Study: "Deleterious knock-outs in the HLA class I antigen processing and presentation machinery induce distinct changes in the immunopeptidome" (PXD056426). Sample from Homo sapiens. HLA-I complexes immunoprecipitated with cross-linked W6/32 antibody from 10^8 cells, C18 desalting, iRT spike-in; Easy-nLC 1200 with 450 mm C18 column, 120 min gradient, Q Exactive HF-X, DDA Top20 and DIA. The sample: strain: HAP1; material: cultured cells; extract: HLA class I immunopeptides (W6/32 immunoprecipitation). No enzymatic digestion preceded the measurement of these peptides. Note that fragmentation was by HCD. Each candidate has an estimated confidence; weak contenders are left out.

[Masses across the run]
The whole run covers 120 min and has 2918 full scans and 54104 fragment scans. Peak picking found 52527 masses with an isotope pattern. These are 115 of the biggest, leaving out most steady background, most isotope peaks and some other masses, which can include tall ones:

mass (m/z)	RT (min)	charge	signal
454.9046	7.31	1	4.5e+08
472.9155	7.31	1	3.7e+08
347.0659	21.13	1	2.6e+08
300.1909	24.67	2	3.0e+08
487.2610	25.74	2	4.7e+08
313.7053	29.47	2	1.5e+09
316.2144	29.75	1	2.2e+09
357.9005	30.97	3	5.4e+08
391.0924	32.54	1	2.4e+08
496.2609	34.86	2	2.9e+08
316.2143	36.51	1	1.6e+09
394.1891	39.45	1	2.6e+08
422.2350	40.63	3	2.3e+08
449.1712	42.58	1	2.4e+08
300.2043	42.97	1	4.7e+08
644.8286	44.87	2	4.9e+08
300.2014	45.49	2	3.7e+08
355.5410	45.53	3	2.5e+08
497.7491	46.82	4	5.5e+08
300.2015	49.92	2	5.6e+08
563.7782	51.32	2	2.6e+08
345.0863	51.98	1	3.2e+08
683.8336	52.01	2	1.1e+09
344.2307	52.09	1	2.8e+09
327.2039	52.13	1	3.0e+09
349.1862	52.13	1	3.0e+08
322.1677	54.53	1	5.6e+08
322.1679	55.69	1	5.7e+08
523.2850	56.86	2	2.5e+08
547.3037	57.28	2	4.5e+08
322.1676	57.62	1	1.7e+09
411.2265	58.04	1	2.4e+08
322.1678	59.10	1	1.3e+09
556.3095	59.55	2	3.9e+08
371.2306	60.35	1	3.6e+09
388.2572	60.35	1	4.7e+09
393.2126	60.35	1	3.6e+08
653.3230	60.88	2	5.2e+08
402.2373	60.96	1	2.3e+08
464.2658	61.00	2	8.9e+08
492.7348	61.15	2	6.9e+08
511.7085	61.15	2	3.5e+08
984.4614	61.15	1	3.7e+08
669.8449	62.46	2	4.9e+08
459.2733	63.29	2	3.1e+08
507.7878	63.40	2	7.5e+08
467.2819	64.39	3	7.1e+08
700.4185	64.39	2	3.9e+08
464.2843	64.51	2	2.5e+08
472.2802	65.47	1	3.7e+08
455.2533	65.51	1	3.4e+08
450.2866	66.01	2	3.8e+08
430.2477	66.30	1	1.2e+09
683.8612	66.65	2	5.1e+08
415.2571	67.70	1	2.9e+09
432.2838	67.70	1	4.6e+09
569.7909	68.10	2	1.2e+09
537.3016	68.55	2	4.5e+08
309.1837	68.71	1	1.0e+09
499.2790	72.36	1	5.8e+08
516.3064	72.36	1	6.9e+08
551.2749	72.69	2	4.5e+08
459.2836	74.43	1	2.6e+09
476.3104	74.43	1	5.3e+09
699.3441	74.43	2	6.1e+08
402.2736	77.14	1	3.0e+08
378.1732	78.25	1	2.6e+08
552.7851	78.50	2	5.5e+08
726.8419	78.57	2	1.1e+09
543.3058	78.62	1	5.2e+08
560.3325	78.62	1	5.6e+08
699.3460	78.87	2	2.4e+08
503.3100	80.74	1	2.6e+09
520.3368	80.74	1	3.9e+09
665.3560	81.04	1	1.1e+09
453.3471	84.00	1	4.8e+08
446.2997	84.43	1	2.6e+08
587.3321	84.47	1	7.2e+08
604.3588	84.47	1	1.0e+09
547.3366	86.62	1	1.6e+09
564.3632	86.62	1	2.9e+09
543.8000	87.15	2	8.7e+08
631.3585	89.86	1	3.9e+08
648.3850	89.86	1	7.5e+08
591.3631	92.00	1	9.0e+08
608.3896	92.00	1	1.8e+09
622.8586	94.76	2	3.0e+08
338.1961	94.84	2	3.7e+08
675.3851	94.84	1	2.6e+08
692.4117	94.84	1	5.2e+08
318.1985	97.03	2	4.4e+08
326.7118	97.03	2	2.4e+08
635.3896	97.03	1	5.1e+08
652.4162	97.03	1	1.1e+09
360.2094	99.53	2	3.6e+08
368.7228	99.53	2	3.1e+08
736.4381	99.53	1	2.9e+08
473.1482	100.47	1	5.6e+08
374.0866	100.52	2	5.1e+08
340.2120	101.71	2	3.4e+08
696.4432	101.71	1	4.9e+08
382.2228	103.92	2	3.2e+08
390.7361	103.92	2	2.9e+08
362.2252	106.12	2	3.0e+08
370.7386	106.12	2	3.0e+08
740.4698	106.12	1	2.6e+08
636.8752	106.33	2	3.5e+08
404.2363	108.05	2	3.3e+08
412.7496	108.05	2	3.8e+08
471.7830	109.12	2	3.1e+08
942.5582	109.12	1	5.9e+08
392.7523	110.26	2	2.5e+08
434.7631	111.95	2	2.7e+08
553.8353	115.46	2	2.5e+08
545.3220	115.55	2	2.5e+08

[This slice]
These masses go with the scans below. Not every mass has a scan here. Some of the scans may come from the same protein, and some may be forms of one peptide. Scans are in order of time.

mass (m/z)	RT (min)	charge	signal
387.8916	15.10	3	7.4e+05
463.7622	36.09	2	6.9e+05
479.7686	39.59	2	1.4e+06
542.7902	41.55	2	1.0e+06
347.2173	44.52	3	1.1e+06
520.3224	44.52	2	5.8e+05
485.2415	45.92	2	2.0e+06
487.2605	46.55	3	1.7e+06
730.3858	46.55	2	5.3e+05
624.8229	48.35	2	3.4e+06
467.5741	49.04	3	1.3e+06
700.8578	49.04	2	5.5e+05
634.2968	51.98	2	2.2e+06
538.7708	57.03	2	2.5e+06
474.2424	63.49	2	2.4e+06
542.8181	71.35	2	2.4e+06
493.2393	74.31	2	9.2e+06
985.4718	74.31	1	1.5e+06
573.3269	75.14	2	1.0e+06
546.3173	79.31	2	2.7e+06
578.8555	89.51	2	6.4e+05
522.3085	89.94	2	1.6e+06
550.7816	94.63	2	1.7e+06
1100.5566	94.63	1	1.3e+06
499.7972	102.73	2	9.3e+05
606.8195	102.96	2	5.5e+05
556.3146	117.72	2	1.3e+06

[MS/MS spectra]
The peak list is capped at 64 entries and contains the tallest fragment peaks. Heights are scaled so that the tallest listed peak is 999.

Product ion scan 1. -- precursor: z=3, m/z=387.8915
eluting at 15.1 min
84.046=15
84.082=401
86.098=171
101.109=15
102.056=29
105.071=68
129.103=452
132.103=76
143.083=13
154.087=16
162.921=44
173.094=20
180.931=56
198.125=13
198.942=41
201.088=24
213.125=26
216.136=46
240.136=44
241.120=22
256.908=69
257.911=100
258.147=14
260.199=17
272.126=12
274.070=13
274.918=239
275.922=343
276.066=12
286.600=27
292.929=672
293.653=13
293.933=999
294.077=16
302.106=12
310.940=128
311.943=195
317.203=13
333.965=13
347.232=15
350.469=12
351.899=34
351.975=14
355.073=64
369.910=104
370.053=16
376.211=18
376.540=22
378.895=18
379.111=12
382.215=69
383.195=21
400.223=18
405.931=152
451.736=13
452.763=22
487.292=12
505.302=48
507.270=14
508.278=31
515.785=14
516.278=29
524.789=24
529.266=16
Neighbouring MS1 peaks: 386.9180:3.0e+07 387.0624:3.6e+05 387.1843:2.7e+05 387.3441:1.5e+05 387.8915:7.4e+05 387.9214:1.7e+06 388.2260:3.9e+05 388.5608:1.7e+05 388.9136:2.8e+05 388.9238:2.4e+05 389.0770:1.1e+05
Annotated peaks: y(1) = 132.103; y(2) = 260.199; y(3) = 347.232; y(5) = 505.302; y(6) 2+ = 317.203; y(9) 2+ = 452.763; b(2) = 258.147; b(4) = 400.223; b(5) = 529.266; b(9) 2+ = 451.736; b(10) 2+ = 515.785; y(5)-H2O = 487.292; y(10)-H2O 2+ = 508.278; b(2)-H2O = 240.136; b(2)-NH3 = 241.120; b(4)-NH3 = 383.195; b(10)-NH3 2+ = 507.270; a(1) = 101.109; prec-NH3 3+ = 382.215; immonium E-H2O = 84.046; immonium K-NH3 = 84.082; immonium L/I = 86.098; immonium E = 102.056
Ranked matches:
#1 KEAAEKGTSKL (90%)

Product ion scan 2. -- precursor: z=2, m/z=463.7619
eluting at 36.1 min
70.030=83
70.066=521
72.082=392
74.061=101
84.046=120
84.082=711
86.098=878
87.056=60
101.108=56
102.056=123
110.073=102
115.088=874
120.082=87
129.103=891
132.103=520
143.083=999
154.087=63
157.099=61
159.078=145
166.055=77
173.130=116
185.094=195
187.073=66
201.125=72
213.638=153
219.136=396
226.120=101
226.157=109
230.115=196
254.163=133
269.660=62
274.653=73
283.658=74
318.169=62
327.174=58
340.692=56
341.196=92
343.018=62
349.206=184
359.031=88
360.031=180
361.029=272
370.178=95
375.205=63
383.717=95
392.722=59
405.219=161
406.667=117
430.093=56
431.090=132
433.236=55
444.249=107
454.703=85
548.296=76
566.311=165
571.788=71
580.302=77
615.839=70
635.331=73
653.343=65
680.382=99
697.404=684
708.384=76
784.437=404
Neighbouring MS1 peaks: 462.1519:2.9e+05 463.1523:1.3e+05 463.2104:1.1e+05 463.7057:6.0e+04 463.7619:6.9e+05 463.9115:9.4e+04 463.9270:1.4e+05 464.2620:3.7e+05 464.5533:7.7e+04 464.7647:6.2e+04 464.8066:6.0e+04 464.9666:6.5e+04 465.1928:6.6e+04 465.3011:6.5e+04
Annotated peaks: y(1) = 132.103; y(2) = 219.136; y(4) = 444.249; y(6) = 697.404; y(6) 2+ = 349.206; y(7) = 784.437; y(7) 2+ = 392.722; b(2) = 143.083; b(3) = 230.115; b(7) = 708.384; y(2)-H2O = 201.125; y(6)-NH3 = 680.382; y(6)-NH3 2+ = 340.692; y(7)-H2O 2+ = 383.717; a(2) = 115.088; int SP-CO = 157.099; int AS = 159.078; int SP = 185.094; int PQ = 226.120; int PR = 254.163; int SPR = 341.196; int PRPQS = 566.311; immonium P = 70.066; immonium Q-NH3 = 84.046; immonium L/I = 86.098
Ranked matches:
#1 AASPRPQSL (99%)

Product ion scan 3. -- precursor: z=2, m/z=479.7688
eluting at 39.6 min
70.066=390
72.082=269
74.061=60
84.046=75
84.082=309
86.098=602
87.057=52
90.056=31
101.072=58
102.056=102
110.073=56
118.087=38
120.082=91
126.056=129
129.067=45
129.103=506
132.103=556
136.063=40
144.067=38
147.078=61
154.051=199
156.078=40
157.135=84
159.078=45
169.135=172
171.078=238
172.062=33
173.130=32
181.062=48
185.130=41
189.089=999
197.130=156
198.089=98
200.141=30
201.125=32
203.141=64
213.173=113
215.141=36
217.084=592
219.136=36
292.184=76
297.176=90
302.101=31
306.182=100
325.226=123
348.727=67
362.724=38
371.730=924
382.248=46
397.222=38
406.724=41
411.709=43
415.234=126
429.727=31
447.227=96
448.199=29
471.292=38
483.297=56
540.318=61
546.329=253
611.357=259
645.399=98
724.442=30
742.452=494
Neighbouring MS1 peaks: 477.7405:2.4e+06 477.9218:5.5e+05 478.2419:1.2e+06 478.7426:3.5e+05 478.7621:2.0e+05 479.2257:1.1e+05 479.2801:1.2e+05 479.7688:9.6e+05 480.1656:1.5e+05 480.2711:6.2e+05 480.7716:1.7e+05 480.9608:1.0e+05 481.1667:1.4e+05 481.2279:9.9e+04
Annotated peaks: y(1) = 132.103; y(2) = 203.141; y(6) = 546.329; y(7) = 645.399; y(8) = 742.452; y(8) 2+ = 371.730; b(2) = 217.084; y(2)-H2O = 185.130; y(8)-H2O = 724.442; y(8)-H2O 2+ = 362.724; a(2) = 189.089; int GA-CO = 101.072; int GA = 129.067; int GT = 159.078; int PV-CO = 169.135; int PV = 197.130; int PVK = 325.226; int PVKG = 382.248; int PVKGT = 483.297; int PVKGTG = 540.318; immonium P = 70.066; immonium V = 72.082; immonium T = 74.061; immonium E-H2O = 84.046; immonium K-NH3 = 84.082; immonium L/I = 86.098; immonium E = 102.056
Ranked matches:
#1 SEPVKGTGAL (99%)

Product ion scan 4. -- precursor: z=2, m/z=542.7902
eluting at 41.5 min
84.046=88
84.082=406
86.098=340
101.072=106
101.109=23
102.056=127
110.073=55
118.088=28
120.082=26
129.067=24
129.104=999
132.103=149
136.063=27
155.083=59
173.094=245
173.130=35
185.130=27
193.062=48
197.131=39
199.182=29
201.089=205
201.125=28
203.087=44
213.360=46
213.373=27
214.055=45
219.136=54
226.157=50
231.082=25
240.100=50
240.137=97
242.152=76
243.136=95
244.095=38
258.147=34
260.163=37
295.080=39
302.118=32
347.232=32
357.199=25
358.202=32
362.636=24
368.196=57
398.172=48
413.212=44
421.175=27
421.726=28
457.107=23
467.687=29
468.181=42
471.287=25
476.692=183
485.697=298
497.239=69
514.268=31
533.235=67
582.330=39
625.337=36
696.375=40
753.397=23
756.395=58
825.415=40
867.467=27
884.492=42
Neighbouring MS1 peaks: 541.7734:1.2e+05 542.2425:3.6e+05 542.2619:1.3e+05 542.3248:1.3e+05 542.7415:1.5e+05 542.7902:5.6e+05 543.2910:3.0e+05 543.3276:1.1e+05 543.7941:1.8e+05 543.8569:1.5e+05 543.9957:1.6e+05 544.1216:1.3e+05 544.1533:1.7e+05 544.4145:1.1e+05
Annotated peaks: y(1) = 132.103; y(2) = 260.163; y(7) = 756.395; y(8) = 884.492; b(2) = 201.089; b(6) = 582.330; b(7) = 696.375; b(8) = 825.415; b(8) 2+ = 413.212; y(2)-H2O = 242.152; y(2)-NH3 = 243.136; y(8)-NH3 = 867.467; a(2) = 173.094; int PGVN = 368.196; int PGVNE = 497.239; immonium E-H2O = 84.046; immonium K-NH3 = 84.082; immonium L/I = 86.098; immonium Q = 101.072; immonium K = 101.109; immonium E = 102.056
Ranked matches:
#1 AEKPGVNEQL (95%)

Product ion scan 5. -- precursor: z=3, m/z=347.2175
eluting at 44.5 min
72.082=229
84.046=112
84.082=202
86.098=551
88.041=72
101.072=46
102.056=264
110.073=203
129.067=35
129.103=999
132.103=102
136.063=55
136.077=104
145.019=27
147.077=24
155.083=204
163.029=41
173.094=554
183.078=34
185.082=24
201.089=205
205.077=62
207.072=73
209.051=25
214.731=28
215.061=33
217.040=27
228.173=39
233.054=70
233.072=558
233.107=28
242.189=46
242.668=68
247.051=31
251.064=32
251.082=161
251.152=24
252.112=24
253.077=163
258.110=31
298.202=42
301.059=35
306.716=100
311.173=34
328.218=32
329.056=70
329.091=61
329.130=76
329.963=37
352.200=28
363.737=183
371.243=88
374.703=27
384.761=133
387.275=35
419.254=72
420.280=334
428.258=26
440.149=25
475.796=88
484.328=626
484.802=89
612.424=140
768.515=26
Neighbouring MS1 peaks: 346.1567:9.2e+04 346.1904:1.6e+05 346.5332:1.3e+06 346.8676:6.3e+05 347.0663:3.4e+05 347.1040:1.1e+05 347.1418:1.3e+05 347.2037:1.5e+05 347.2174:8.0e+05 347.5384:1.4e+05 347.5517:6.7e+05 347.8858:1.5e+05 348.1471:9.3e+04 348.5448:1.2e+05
Annotated peaks: y(1) = 132.103; y(3) = 387.275; y(4) = 484.328; y(4) 2+ = 242.668; y(5) = 612.424; y(5) 2+ = 306.716; y(7) = 768.515; y(7) 2+ = 384.761; y(8) 2+ = 420.280; y(9) 2+ = 484.802; b(2) = 201.089; y(5)-NH3 2+ = 298.202; y(9)-H2O 2+ = 475.796; b(2)-H2O = 183.078; a(2) = 173.094; int AG-CO = 101.072; int AG = 129.067; int VK = 228.173; int EAG = 258.110; immonium V = 72.082; immonium E-H2O = 84.046; immonium K-NH3 = 84.082; immonium L/I = 86.098; immonium E = 102.056
Ranked matches:
#1 AEAGVKPVRL (99%)

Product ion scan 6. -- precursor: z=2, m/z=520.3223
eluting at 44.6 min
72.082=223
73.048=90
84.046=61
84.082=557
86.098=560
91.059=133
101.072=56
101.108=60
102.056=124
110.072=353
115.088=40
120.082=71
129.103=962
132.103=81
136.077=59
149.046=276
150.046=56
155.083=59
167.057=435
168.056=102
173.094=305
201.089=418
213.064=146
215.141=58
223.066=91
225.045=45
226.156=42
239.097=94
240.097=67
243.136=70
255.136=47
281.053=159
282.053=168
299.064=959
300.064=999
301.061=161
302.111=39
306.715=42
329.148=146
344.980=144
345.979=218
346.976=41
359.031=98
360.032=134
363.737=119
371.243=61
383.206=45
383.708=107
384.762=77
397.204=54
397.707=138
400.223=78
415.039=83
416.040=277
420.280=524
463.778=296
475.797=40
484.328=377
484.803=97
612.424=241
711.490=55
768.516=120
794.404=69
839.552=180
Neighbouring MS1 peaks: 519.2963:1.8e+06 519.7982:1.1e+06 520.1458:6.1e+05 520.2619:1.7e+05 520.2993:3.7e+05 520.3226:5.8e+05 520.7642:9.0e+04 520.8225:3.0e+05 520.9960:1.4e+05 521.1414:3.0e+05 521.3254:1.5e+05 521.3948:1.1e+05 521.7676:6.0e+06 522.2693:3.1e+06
Same neutral mass as scan 5, in a different charge state and at about the same time. The peaks in common include scan 5's y(1), y(4), y(5), y(5) 2+, y(7), y(7) 2+, y(8) 2+ and y(9) 2+.
Annotated peaks: y(1) = 132.103; y(4) = 484.328; y(5) = 612.424; y(5) 2+ = 306.715; y(6) = 711.490; y(7) = 768.516; y(7) 2+ = 384.762; y(8) = 839.552; y(8) 2+ = 420.280; y(9) 2+ = 484.803; b(2) = 201.089; b(4) = 329.148; y(9)-H2O 2+ = 475.797; a(2) = 173.094; immonium V = 72.082; immonium E-H2O = 84.046; immonium K-NH3 = 84.082; immonium L/I = 86.098; immonium K = 101.108; immonium E = 102.056
Ranked matches:
#1 AEAGVKPVRL (99%)

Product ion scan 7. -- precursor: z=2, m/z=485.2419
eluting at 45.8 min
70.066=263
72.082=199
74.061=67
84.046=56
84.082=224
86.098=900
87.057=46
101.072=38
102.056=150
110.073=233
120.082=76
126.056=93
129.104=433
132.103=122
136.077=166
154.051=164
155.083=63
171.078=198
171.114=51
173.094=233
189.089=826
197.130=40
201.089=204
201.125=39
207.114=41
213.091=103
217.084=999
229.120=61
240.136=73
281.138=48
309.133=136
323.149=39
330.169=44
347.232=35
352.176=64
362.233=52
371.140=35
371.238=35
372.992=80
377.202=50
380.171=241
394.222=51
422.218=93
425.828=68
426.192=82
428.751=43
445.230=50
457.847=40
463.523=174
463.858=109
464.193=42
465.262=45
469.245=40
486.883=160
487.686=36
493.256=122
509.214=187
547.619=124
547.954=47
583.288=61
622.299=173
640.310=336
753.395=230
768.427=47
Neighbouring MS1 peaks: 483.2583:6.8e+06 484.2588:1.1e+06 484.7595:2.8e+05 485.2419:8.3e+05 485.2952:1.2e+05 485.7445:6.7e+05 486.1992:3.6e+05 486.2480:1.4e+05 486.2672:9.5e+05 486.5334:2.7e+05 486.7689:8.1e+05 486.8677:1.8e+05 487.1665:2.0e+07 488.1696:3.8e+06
Annotated peaks: y(1) = 132.103; y(4) = 469.245; y(6) = 583.288; y(7) = 640.310; y(8) = 753.395; y(8) 2+ = 377.202; b(2) = 217.084; b(3) = 330.169; y(7)-H2O = 622.299; a(2) = 189.089; int LG = 171.114; int AE-CO = 173.094; int AE = 201.089; int GGGH = 309.133; int GGHA = 323.149; immonium E-H2O = 84.046; immonium L/I = 86.098; immonium E = 102.056; immonium H = 110.073
Ranked matches:
#1 SELGGGHAEL (99%)

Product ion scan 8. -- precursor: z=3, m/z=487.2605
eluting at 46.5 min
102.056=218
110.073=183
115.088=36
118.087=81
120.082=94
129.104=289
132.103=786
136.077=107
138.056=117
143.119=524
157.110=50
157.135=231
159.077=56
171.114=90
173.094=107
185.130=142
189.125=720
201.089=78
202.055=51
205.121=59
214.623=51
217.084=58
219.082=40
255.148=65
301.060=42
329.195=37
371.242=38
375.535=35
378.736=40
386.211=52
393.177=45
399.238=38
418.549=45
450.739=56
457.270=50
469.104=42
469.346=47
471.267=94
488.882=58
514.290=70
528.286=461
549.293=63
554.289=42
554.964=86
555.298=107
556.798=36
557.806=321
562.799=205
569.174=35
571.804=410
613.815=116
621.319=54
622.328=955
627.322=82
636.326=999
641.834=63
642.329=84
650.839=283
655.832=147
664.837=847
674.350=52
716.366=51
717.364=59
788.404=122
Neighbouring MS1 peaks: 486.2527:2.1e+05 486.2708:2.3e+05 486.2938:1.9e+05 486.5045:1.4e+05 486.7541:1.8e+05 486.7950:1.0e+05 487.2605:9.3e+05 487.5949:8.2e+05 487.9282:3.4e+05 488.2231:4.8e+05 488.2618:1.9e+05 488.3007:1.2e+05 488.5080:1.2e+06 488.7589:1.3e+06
Annotated peaks: y(1) = 132.103; y(2) = 189.125; b(3) = 399.238; b(4) = 528.286; b(6) 2+ = 386.211; b(8) 2+ = 471.267; b(10) 2+ = 571.804; b(11) 2+ = 636.326; b(12) 2+ = 664.837; y(2)-H2O = 171.114; b(10)-H2O 2+ = 562.799; b(11)-H2O 2+ = 627.322; b(12)-H2O 2+ = 655.832; a(3) = 371.242; int ES = 217.084; immonium E = 102.056
Ranked matches:
#1 REIESRGLNSEGL (99%)

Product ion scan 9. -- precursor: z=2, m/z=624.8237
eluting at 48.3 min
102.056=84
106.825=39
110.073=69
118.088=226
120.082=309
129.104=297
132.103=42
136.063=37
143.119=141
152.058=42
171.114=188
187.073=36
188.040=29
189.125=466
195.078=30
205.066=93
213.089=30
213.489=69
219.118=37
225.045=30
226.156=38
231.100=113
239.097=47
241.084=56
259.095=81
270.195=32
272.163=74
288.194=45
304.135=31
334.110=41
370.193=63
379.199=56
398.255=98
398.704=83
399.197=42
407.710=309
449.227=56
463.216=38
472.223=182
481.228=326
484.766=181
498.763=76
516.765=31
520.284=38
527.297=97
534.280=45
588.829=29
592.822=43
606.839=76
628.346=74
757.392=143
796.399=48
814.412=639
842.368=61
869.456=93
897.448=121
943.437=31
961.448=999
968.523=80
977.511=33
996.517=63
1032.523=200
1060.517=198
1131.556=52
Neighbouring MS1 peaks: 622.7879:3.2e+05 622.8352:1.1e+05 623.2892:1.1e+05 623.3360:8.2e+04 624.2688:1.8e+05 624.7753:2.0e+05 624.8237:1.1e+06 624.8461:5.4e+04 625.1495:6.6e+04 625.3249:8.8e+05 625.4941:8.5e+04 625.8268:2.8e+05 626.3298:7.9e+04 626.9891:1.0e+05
Annotated peaks: y(1) = 118.088; y(2) = 189.125; y(3) = 288.194; b(2) = 270.195; b(3) = 398.255; b(4) = 527.297; b(5) = 628.346; b(6) = 757.392; b(6) 2+ = 379.199; b(7) = 814.412; b(7) 2+ = 407.710; b(8) = 961.448; b(8) 2+ = 481.228; b(9) = 1060.517; b(10) = 1131.556; y(2)-H2O = 171.114; b(6)-H2O 2+ = 370.193; b(7)-H2O = 796.399; b(7)-H2O 2+ = 398.704; b(7)-NH3 2+ = 399.197; b(8)-CH4SO = 897.448; b(8)-H2O = 943.437; b(8)-H2O 2+ = 472.223; b(9)-CH4SO = 996.517; a(9) = 1032.523; prec-CH4SO 2+ = 592.822; int EG = 187.073; int GM[Oxidation] = 205.066; int ET-H2O = 213.089; int ET = 231.100; int GM[Oxidation]V = 304.135; int EGM[Oxidation] = 334.110; immonium E = 102.056
Ranked matches:
#1 RLQETEGM[Oxidation]VAV (99%)

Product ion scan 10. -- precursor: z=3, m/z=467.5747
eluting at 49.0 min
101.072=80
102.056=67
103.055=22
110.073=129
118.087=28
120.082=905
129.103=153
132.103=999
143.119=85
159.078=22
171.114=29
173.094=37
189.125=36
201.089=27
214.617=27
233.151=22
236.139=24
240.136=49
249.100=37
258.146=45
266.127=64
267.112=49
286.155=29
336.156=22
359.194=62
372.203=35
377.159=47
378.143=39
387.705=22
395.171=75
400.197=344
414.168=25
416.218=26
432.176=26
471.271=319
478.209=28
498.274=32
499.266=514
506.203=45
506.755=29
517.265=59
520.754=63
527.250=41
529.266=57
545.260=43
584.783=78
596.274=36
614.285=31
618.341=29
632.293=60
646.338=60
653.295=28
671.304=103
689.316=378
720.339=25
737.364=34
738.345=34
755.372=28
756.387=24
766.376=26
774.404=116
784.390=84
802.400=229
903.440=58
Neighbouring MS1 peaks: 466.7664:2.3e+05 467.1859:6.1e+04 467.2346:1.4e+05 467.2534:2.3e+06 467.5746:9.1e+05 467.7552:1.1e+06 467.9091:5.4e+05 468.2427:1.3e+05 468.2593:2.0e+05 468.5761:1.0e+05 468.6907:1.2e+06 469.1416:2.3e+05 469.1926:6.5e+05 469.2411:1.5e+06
Annotated peaks: y(1) = 132.103; y(2) = 233.151; y(4) = 498.274; y(6) = 755.372; b(2) = 286.155; b(3) = 400.197; b(4) = 499.266; b(5) = 646.338; b(6) = 774.404; b(6) 2+ = 387.705; b(7) = 903.440; b(8) 2+ = 520.754; b(9) 2+ = 584.783; y(6)-H2O = 737.364; y(6)-NH3 = 738.345; y(10)-NH3 2+ = 614.285; b(6)-H2O = 756.387; a(3) = 372.203; a(4) = 471.271; a(5) = 618.341; int EH-H2O = 249.100; int HQ = 266.127; int EH = 267.112; int QEH-H2O = 377.159; int QEH = 395.171; immonium Q = 101.072; immonium E = 102.056; immonium H = 110.073; immonium F = 120.082
Ranked matches:
#1 RENVFQEHQTL (99%)
Probably co-isolated: KETGTDGIL, charge 2, m/z 467.25; its peaks: b(2) = 258.146; b(3) = 359.194; b(4) = 416.218; b(5) = 517.265; b(6) = 632.293; b(7) = 689.316; b(8) = 802.400

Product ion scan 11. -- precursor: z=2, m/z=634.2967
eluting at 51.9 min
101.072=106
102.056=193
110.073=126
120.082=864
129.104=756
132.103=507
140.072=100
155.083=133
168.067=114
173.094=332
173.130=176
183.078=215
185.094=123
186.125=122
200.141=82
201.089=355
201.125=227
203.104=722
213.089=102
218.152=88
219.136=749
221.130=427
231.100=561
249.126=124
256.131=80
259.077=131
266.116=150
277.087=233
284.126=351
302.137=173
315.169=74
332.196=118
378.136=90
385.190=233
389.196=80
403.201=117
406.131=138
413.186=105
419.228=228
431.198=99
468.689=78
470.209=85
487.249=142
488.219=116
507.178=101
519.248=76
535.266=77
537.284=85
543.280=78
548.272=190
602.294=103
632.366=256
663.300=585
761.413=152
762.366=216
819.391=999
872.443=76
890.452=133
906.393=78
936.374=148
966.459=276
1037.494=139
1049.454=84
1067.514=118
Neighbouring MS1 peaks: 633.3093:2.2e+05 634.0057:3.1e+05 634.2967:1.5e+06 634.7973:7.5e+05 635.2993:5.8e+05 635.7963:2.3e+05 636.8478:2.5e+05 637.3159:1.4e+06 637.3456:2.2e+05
Annotated peaks: y(1) = 132.103; y(2) = 219.136; y(6) = 632.366; y(7) = 761.413; y(8) = 890.452; y(9) = 1037.494; y(9) 2+ = 519.248; b(2) = 231.100; b(3) = 378.136; b(4) = 507.178; b(8) = 936.374; b(8) 2+ = 468.689; b(9) = 1049.454; y(2)-H2O = 201.125; y(8)-H2O = 872.443; y(9)-CH4SO 2+ = 487.249; b(2)-H2O = 213.089; a(2) = 203.104; prec-CH4SO 2+ = 602.294; int EGK = 315.169; int EM[Oxidation]E = 406.131; immonium E = 102.056
Ranked matches:
#1 TEM[Oxidation]EEGKDLSL (99%)

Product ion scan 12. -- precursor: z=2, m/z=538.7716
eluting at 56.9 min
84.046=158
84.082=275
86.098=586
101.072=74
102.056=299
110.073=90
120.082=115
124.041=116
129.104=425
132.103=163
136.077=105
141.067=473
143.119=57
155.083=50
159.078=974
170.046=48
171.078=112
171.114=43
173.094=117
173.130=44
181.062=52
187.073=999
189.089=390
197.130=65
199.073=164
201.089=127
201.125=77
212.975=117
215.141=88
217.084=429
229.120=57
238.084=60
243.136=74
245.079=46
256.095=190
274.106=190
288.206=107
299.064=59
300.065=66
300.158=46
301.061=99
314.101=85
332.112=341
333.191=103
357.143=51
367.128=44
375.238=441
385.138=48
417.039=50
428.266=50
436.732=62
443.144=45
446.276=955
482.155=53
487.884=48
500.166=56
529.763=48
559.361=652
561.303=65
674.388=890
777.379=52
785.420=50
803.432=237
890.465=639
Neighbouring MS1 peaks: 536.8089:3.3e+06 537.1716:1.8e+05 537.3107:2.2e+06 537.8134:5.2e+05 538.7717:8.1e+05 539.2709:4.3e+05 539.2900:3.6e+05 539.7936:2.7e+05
Annotated peaks: y(1) = 132.103; y(2) = 288.206; y(3) = 375.238; y(4) = 446.276; y(5) = 559.361; y(6) = 674.388; y(7) = 803.432; y(8) = 890.465; b(2) = 187.073; b(3) = 274.106; y(4)-H2O = 428.266; y(7)-H2O = 785.420; y(8)-H2O 2+ = 436.732; b(3)-H2O = 256.095; b(4)-H2O = 385.138; b(5)-H2O = 500.166; a(2) = 159.078; prec-H2O 2+ = 529.763; int ES-CO = 189.089; int ES-H2O = 199.073; int DL-CO = 201.125; int ES = 217.084; int DL = 229.120; int ED = 245.079; int DLA = 300.158; int SED-H2O = 314.101; int SED = 332.112; immonium E-H2O = 84.046; immonium L/I = 86.098; immonium E = 102.056
Ranked matches:
#1 GESEDLASRL (99%)

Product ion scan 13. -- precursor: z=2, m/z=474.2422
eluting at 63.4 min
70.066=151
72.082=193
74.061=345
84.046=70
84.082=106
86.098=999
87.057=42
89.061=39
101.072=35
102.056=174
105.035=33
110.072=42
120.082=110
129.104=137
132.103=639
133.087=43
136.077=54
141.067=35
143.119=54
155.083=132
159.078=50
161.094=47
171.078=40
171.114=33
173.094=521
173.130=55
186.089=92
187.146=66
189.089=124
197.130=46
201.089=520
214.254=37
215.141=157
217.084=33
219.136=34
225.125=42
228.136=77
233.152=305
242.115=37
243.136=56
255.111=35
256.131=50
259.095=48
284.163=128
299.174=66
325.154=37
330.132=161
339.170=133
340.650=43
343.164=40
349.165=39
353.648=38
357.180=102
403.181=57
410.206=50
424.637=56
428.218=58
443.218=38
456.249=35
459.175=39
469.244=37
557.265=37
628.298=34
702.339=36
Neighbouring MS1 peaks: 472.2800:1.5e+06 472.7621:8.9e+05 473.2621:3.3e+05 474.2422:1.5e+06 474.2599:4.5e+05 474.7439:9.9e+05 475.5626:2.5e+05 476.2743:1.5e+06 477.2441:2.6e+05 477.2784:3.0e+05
Annotated peaks: y(1) = 132.103; y(2) = 233.152; b(2) = 201.089; b(3) = 330.132; b(4) = 443.218; b(5) = 557.265; b(6) = 628.298; y(2)-H2O = 215.141; a(2) = 173.094; int AS-H2O = 141.067; int AS = 159.078; int ST-CO = 161.094; int ST-H2O = 171.078; int NA = 186.089; int ST = 189.089; int EL-H2O = 225.125; int LN = 228.136; int EL = 243.136; int EE = 259.095; int LNA = 299.174; int ELN-H2O = 339.170; int ELN = 357.180; int ELNA = 428.218; immonium T = 74.061; immonium E-H2O = 84.046; immonium L/I = 86.098; immonium N = 87.057; immonium E = 102.056
Ranked matches:
#1 AEELNASTL (99%)

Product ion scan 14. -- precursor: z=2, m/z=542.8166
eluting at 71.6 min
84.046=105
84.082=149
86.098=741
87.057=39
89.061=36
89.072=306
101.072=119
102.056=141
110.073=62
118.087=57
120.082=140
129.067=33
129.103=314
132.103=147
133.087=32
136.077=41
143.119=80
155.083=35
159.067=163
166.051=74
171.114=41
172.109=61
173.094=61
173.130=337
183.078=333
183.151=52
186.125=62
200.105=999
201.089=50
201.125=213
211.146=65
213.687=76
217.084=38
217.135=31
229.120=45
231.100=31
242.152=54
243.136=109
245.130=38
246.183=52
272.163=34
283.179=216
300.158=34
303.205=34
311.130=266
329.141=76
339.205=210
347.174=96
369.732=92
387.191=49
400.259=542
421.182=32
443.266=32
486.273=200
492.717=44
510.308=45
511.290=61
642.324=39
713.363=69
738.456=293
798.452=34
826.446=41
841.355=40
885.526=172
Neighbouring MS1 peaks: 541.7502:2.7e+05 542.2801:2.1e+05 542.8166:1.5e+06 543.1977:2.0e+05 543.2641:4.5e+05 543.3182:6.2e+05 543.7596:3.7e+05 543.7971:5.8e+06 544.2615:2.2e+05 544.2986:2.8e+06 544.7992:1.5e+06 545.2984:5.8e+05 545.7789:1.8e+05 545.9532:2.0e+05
Annotated peaks: y(1) = 118.087; y(2) = 246.183; y(3) = 303.205; y(4) = 400.259; y(7) = 738.456; y(7) 2+ = 369.732; y(8) = 885.526; y(8) 2+ = 443.266; b(2) = 200.105; b(3) = 347.174; y(5)-NH3 = 511.290; b(2)-NH3 = 183.078; a(2) = 172.109; int PG = 155.083; int PL-CO = 183.151; int GK = 186.125; int PL = 211.146; int FP-CO = 217.135; int LQ = 242.152; int FP = 245.130; int PGK = 283.179; int PLQ = 339.205; int QFPL = 486.273; immonium Q-NH3 = 84.046; immonium K-NH3 = 84.082; immonium L/I = 86.098; immonium Q = 101.072; immonium F = 120.082
Ranked matches:
#1 AQFPLQPGKV (99%)

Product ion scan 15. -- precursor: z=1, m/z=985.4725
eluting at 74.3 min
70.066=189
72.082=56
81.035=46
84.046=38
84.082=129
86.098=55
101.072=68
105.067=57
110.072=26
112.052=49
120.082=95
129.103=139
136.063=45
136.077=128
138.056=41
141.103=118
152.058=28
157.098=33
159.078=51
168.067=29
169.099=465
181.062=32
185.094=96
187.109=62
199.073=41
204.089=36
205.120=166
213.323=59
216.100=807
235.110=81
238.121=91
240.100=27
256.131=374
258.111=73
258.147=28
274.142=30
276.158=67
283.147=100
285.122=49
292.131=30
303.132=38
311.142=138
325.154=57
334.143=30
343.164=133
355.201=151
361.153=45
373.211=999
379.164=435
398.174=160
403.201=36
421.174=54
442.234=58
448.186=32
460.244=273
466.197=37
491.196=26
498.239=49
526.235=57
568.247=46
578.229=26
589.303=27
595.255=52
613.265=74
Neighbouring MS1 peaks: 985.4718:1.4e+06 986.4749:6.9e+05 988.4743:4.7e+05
Annotated peaks: y(2) = 205.120; y(3) = 276.158; y(4) = 373.211; y(5) = 460.244; b(2) = 216.100; b(3) = 379.164; b(4) = 526.235; b(5) = 613.265; y(2)-H2O = 187.109; y(3)-H2O = 258.147; y(4)-H2O = 355.201; y(5)-H2O = 442.234; y(6)-H2O = 589.303; b(5)-H2O = 595.255; a(4) = 498.239; int PA-CO = 141.103; int SP-CO = 157.098; int AS = 159.078; int PA = 169.099; int SP = 185.094; int FS = 235.110; int SPA-H2O = 238.121; int SPA = 256.131; int YF-CO = 283.147; int QY = 292.131; int YF = 311.142; int SPAS = 343.164; int YFS = 398.174; int FSPA = 403.201; immonium P = 70.066; immonium V = 72.082; immonium Q-NH3 = 84.046; immonium Q = 101.072; immonium F = 120.082; immonium Y = 136.077
Ranked matches:
#1 SQYFSPASV (99%)

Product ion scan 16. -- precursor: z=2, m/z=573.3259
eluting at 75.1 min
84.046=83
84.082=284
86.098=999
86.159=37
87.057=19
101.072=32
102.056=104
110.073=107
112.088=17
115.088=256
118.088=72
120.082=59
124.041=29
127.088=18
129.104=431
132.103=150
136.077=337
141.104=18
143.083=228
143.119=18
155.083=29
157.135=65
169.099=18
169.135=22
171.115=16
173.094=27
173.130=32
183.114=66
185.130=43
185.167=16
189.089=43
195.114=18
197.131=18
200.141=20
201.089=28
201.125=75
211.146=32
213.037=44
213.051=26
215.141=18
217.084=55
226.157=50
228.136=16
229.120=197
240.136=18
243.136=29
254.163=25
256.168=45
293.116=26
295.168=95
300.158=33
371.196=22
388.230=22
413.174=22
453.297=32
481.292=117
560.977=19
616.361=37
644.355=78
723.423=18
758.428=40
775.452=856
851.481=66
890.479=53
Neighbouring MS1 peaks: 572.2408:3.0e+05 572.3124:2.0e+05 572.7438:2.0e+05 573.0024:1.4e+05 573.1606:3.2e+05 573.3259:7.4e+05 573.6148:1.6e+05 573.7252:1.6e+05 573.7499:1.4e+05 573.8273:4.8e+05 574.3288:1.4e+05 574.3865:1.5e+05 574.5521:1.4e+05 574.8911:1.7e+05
Annotated peaks: y(1) = 132.103; y(2) = 295.168; y(6) = 775.452; y(6) 2+ = 388.230; y(7) = 890.479; b(2) = 143.083; b(3) = 256.168; b(4) = 371.196; b(7) = 723.423; b(8) = 851.481; y(6)-NH3 = 758.428; a(2) = 115.088; int AI-CO = 157.135; int AI = 185.130; int VQ-CO = 200.141; int ID-CO = 201.125; int VQ = 228.136; int ID = 229.120; int PR = 254.163; int AID = 300.158; int PRVQ = 481.292; int PRVQY = 644.355; immonium Q-NH3 = 84.046; immonium L/I = 86.098; immonium Q = 101.072; immonium R-NH3 = 112.088; immonium Y = 136.077
Ranked matches:
#1 AAIDPRVQYL (99%)

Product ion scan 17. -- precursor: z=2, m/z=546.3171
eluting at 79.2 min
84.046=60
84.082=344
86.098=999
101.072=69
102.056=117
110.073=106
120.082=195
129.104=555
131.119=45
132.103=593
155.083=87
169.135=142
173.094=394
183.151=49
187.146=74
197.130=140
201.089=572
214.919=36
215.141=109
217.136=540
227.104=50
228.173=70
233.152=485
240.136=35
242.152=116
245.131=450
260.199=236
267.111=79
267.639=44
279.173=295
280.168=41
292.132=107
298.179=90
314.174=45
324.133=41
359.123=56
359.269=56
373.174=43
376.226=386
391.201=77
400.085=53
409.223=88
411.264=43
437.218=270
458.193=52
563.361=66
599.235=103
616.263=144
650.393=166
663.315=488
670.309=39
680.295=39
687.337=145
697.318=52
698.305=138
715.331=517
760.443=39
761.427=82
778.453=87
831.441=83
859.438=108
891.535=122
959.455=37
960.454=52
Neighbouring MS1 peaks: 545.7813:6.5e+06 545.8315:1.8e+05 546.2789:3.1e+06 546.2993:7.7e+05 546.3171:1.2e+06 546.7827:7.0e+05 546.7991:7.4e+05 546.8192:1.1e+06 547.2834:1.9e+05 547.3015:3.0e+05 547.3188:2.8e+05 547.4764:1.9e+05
Annotated peaks: y(1) = 132.103; y(2) = 260.199; y(3) = 359.269; y(5) = 563.361; y(6) = 650.393; y(7) = 778.453; y(8) = 891.535; b(2) = 201.089; b(3) = 314.174; y(7)-H2O = 760.443; y(7)-NH3 = 761.427; a(2) = 173.094; int SGF = 292.132; int SGFV = 391.201; immonium E-H2O = 84.046; immonium K-NH3 = 84.082; immonium L/I = 86.098; immonium Q = 101.072; immonium E = 102.056; immonium F = 120.082
Ranked matches:
#1 AELQSGFVKL (90%)
Probably co-isolated: KEDENVPFL, charge 2, m/z 545.78; its peaks: y(2) = 279.173; b(3) = 373.174; y(3) = 376.226; b(5) = 616.263; b(6) = 715.331; b(8) = 959.455

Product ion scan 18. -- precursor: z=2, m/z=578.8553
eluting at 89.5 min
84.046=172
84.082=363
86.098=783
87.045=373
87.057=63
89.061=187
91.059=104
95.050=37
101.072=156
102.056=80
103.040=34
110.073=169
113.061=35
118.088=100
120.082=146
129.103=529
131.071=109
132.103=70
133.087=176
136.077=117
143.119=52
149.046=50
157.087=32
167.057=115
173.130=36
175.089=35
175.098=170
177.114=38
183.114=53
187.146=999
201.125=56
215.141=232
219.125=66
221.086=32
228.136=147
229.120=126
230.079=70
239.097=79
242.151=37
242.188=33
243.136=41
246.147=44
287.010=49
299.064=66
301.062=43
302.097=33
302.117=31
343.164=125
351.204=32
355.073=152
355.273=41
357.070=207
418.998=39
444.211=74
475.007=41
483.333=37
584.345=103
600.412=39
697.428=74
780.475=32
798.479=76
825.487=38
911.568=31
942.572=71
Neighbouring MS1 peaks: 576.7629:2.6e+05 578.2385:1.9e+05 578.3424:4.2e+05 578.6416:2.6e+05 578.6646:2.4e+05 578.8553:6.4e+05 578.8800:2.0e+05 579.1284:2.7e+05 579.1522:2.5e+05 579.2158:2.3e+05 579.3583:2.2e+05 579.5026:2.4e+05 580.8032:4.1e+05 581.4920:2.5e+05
Annotated peaks: y(1) = 118.088; y(2) = 246.147; y(5) = 600.412; y(8) = 942.572; b(2) = 215.141; b(4) = 444.211; b(7) = 798.479; b(8) = 911.568; y(2)-H2O = 228.136; y(2)-NH3 = 229.120; b(7)-H2O = 780.475; a(2) = 187.146; int LND = 343.164; int IKI = 355.273; int KIIQ = 483.333; immonium Q-NH3 = 84.046; immonium K-NH3 = 84.082; immonium L/I = 86.098; immonium N = 87.057; immonium Q = 101.072
Ranked matches:
#1 TLNDIKIIQV (99%)

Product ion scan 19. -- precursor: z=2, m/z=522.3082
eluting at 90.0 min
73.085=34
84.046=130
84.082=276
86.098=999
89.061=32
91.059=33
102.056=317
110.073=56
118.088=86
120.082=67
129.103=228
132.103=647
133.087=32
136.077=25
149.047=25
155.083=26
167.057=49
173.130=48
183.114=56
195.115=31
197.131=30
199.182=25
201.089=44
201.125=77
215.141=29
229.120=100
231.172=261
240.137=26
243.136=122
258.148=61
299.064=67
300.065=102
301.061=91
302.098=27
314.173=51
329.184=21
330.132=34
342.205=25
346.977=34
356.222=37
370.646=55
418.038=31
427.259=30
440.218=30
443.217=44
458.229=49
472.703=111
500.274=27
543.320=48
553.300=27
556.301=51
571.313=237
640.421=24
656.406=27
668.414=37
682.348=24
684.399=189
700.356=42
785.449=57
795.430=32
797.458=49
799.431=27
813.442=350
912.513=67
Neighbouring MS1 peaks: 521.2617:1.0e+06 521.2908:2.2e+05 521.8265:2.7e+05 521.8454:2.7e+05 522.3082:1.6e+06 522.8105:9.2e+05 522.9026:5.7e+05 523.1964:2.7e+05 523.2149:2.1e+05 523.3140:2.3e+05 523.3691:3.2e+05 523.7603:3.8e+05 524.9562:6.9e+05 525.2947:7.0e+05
Annotated peaks: y(1) = 132.103; y(2) = 231.172; b(2) = 258.148; b(3) = 329.184; b(4) = 458.229; b(5) = 571.313; b(6) = 684.399; b(7) = 813.442; b(8) = 912.513; y(3)-H2O = 342.205; b(2)-H2O = 240.137; b(4)-H2O = 440.218; b(5)-H2O = 553.300; b(7)-H2O = 795.430; a(5) = 543.320; a(6) = 656.406; a(7) = 785.449; int EA = 201.089; int EV-CO = 201.125; int EI-CO = 215.141; int EV = 229.120; int EI = 243.136; int AEI = 314.173; int EAE = 330.132; int EIL = 356.222; int AEIL = 427.259; int EAEI = 443.217; immonium E-H2O = 84.046; immonium K-NH3 = 84.082; immonium L/I = 86.098; immonium E = 102.056
Ranked matches:
#1 KEAEILEVL (99%)

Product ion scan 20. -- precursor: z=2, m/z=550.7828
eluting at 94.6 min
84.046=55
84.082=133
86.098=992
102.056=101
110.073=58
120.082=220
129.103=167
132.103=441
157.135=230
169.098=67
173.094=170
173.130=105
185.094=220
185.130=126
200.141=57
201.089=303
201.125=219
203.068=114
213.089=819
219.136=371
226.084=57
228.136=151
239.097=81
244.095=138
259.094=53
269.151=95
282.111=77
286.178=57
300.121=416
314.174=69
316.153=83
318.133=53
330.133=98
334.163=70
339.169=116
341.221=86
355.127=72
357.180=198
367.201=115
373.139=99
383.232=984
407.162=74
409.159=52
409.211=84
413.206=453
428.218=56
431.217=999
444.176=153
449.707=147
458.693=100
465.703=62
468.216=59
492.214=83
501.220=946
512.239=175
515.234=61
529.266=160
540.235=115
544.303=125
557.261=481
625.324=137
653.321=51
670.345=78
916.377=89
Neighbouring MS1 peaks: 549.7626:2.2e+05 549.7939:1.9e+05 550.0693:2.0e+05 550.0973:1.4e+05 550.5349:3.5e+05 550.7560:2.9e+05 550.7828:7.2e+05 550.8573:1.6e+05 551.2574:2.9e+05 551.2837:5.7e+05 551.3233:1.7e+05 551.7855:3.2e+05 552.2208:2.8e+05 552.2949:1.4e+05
Annotated peaks: y(1) = 132.103; y(2) = 219.136; y(3) = 334.163; y(4) = 431.217; y(5) = 544.303; b(2) = 201.089; b(3) = 330.133; b(4) = 444.176; b(5) = 557.261; b(6) = 670.345; y(2)-H2O = 201.125; y(3)-H2O = 316.153; y(4)-H2O = 413.206; b(5)-NH3 = 540.235; b(6)-NH3 = 653.321; a(2) = 173.094; a(5) = 529.266; int PD-CO = 185.094; int NL-CO = 200.141; int DS = 203.068; int PD = 213.089; int EN-H2O = 226.084; int NL = 228.136; int EN = 244.095; int EE = 259.094; int PDS-H2O = 282.111; int PDS = 300.121; int ENL-H2O = 339.169; int NLI = 341.221; int EEN-H2O = 355.127; int ENL = 357.180; int EEN = 373.139; immonium E-H2O = 84.046; immonium L/I = 86.098; immonium E = 102.056
Ranked matches:
#1 AEENLIPDSL (99%)

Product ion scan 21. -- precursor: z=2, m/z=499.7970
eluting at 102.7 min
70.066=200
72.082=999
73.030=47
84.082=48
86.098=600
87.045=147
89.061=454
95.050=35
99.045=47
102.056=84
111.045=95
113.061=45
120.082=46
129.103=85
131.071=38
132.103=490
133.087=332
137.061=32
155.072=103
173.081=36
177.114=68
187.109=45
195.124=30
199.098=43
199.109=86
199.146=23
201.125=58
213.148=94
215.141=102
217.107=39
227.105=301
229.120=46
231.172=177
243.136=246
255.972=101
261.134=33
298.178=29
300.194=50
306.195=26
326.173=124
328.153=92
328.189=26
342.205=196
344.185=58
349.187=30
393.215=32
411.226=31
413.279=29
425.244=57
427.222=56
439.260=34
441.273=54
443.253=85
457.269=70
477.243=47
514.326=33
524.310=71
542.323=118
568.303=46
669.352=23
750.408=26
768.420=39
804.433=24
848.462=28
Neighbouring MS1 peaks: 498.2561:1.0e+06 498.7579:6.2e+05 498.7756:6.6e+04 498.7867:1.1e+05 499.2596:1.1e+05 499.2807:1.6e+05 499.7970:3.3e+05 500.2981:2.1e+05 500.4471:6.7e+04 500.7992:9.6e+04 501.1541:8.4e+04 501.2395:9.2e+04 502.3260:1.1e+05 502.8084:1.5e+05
Annotated peaks: y(1) = 132.103; y(2) = 231.172; y(4) = 457.269; b(2) = 243.136; b(3) = 342.205; b(4) = 441.273; b(5) = 542.323; b(7) = 768.420; y(4)-H2O = 439.260; b(5)-H2O = 524.310; b(7)-H2O = 750.408; a(2) = 215.141; a(4) = 413.279; a(5) = 514.326; int TP = 199.109; int VV = 199.146; int VT = 201.125; int PE = 227.105; int EV = 229.120; int VTP = 298.178; int VVT = 300.194; int PEV = 326.173; int TPE = 328.153; int EVV = 328.189; int VTPE = 427.222; immonium P = 70.066; immonium V = 72.082; immonium L/I = 86.098; immonium E = 102.056
Ranked matches:
#1 LEVVTPEVL (99%)

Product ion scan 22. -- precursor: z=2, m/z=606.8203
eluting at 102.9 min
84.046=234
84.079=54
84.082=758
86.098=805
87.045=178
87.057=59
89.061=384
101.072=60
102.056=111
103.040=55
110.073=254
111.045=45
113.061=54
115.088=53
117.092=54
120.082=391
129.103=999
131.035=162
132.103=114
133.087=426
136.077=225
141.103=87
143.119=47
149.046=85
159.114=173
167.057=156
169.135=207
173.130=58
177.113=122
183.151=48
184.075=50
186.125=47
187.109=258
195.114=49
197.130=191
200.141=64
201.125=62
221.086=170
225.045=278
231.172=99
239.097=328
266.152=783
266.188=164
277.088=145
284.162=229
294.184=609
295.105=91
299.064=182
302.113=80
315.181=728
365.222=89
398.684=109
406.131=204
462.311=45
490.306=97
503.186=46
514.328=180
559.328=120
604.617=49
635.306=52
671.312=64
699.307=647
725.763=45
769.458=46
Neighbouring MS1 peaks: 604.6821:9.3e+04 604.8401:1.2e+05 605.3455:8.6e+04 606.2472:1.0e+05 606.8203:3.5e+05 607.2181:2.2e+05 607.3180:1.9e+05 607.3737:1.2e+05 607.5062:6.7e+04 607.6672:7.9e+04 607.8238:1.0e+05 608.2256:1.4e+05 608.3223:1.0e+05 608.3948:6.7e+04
Annotated peaks: y(1) = 132.103; y(2) = 231.172; y(5) = 514.328; b(2) = 277.088; b(3) = 406.131; b(4) = 503.186; b(6) = 699.307; b(6)-CH4SO = 635.306; a(6) = 671.312; immonium E-H2O = 84.046; immonium L/I = 86.098; immonium E = 102.056
Ranked matches:
#1 M[Oxidation]EEPPVPVSVL (99%)

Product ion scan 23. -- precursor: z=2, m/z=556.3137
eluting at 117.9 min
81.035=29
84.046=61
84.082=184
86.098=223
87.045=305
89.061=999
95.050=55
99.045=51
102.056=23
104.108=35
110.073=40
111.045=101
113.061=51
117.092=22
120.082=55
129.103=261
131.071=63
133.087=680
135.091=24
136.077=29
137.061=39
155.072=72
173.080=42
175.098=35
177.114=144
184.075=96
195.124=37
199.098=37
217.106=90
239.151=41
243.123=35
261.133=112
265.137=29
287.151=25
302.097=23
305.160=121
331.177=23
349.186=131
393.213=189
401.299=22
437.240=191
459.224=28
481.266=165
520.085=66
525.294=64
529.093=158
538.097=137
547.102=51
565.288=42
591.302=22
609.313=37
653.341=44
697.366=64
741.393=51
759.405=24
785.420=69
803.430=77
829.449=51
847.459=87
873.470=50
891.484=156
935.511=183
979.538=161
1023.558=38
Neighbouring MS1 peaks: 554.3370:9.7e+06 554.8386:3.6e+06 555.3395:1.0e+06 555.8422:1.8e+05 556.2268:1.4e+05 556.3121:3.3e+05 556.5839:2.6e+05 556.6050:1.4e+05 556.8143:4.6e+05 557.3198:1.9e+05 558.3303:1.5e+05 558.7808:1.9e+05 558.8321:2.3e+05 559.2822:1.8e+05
Annotated peaks: none made
Ranked matches: no peptide assigned

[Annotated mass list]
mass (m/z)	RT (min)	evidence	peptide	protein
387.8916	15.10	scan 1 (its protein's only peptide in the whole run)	KEAAEKGTSKL	CDC42EP4 (rests on one peptide)
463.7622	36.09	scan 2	AASPRPQSL	NSD1
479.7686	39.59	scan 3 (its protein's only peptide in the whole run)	SEPVKGTGAL	HJURP (rests on one peptide)
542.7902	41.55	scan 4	AEKPGVNEQL	DOCK1
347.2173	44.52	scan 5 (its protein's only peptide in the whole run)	AEAGVKPVRL	MED26 (rests on one peptide)
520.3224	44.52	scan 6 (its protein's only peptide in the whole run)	AEAGVKPVRL	MED26 (rests on one peptide)
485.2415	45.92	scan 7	SELGGGHAEL	NSD1
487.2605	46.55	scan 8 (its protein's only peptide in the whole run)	REIESRGLNSEGL	CHN1 (rests on one peptide)
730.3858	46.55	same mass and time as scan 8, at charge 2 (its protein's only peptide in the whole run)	REIESRGLNSEGL	CHN1 (rests on one peptide)
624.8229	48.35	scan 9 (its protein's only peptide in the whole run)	RLQETEGM[Oxidation]VAV	HMGXB4 (rests on one peptide)
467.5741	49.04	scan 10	RENVFQEHQTL	CTTN
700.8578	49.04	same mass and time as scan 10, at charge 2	RENVFQEHQTL	CTTN
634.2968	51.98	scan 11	TEM[Oxidation]EEGKDLSL	ZNF507
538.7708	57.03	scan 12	GESEDLASRL	GOLGA2
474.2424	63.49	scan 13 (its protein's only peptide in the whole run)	AEELNASTL	ANKFY1 (rests on one peptide)
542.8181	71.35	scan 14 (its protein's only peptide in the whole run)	AQFPLQPGKV	TRAPPC9 (rests on one peptide)
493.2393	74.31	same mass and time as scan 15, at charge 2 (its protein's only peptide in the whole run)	SQYFSPASV	BRI3BP (rests on one peptide)
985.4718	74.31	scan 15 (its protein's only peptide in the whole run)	SQYFSPASV	BRI3BP (rests on one peptide)
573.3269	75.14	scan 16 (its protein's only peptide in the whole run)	AAIDPRVQYL	TUT4 (rests on one peptide)
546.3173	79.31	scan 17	AELQSGFVKL	GOLGA2
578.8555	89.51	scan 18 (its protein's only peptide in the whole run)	TLNDIKIIQV	HERC6 (rests on one peptide)
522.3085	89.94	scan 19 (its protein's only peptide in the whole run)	KEAEILEVL	CPOX (rests on one peptide)
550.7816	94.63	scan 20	AEENLIPDSL	ZNF507
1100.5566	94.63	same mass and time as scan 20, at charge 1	AEENLIPDSL	ZNF507
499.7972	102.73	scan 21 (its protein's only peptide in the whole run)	LEVVTPEVL	DCAF10 (rests on one peptide)
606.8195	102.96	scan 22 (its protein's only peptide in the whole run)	M[Oxidation]EEPPVPVSVL	ATP13A2 (rests on one peptide)
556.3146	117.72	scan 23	unknown	-

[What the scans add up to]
- Scans 2 and 7: 2 peptides of Histone-lysine N-methyltransferase, H3 lysine-36 specific (NSD1, Q96L73). These scans cover residues 1359-1368 and 2367-2375 of its 2696 residues.
- Scans 11 and 20: 2 peptides of Zinc finger protein 507 (ZNF507, Q8TCN5). These scans cover residues 368-377 and 418-428 of its 953 residues.
- Scans 12 and 17: 2 peptides of Golgin subfamily A member 2 (GOLGA2, Q08379). These scans cover residues 249-258 and 550-559 of its 1002 residues.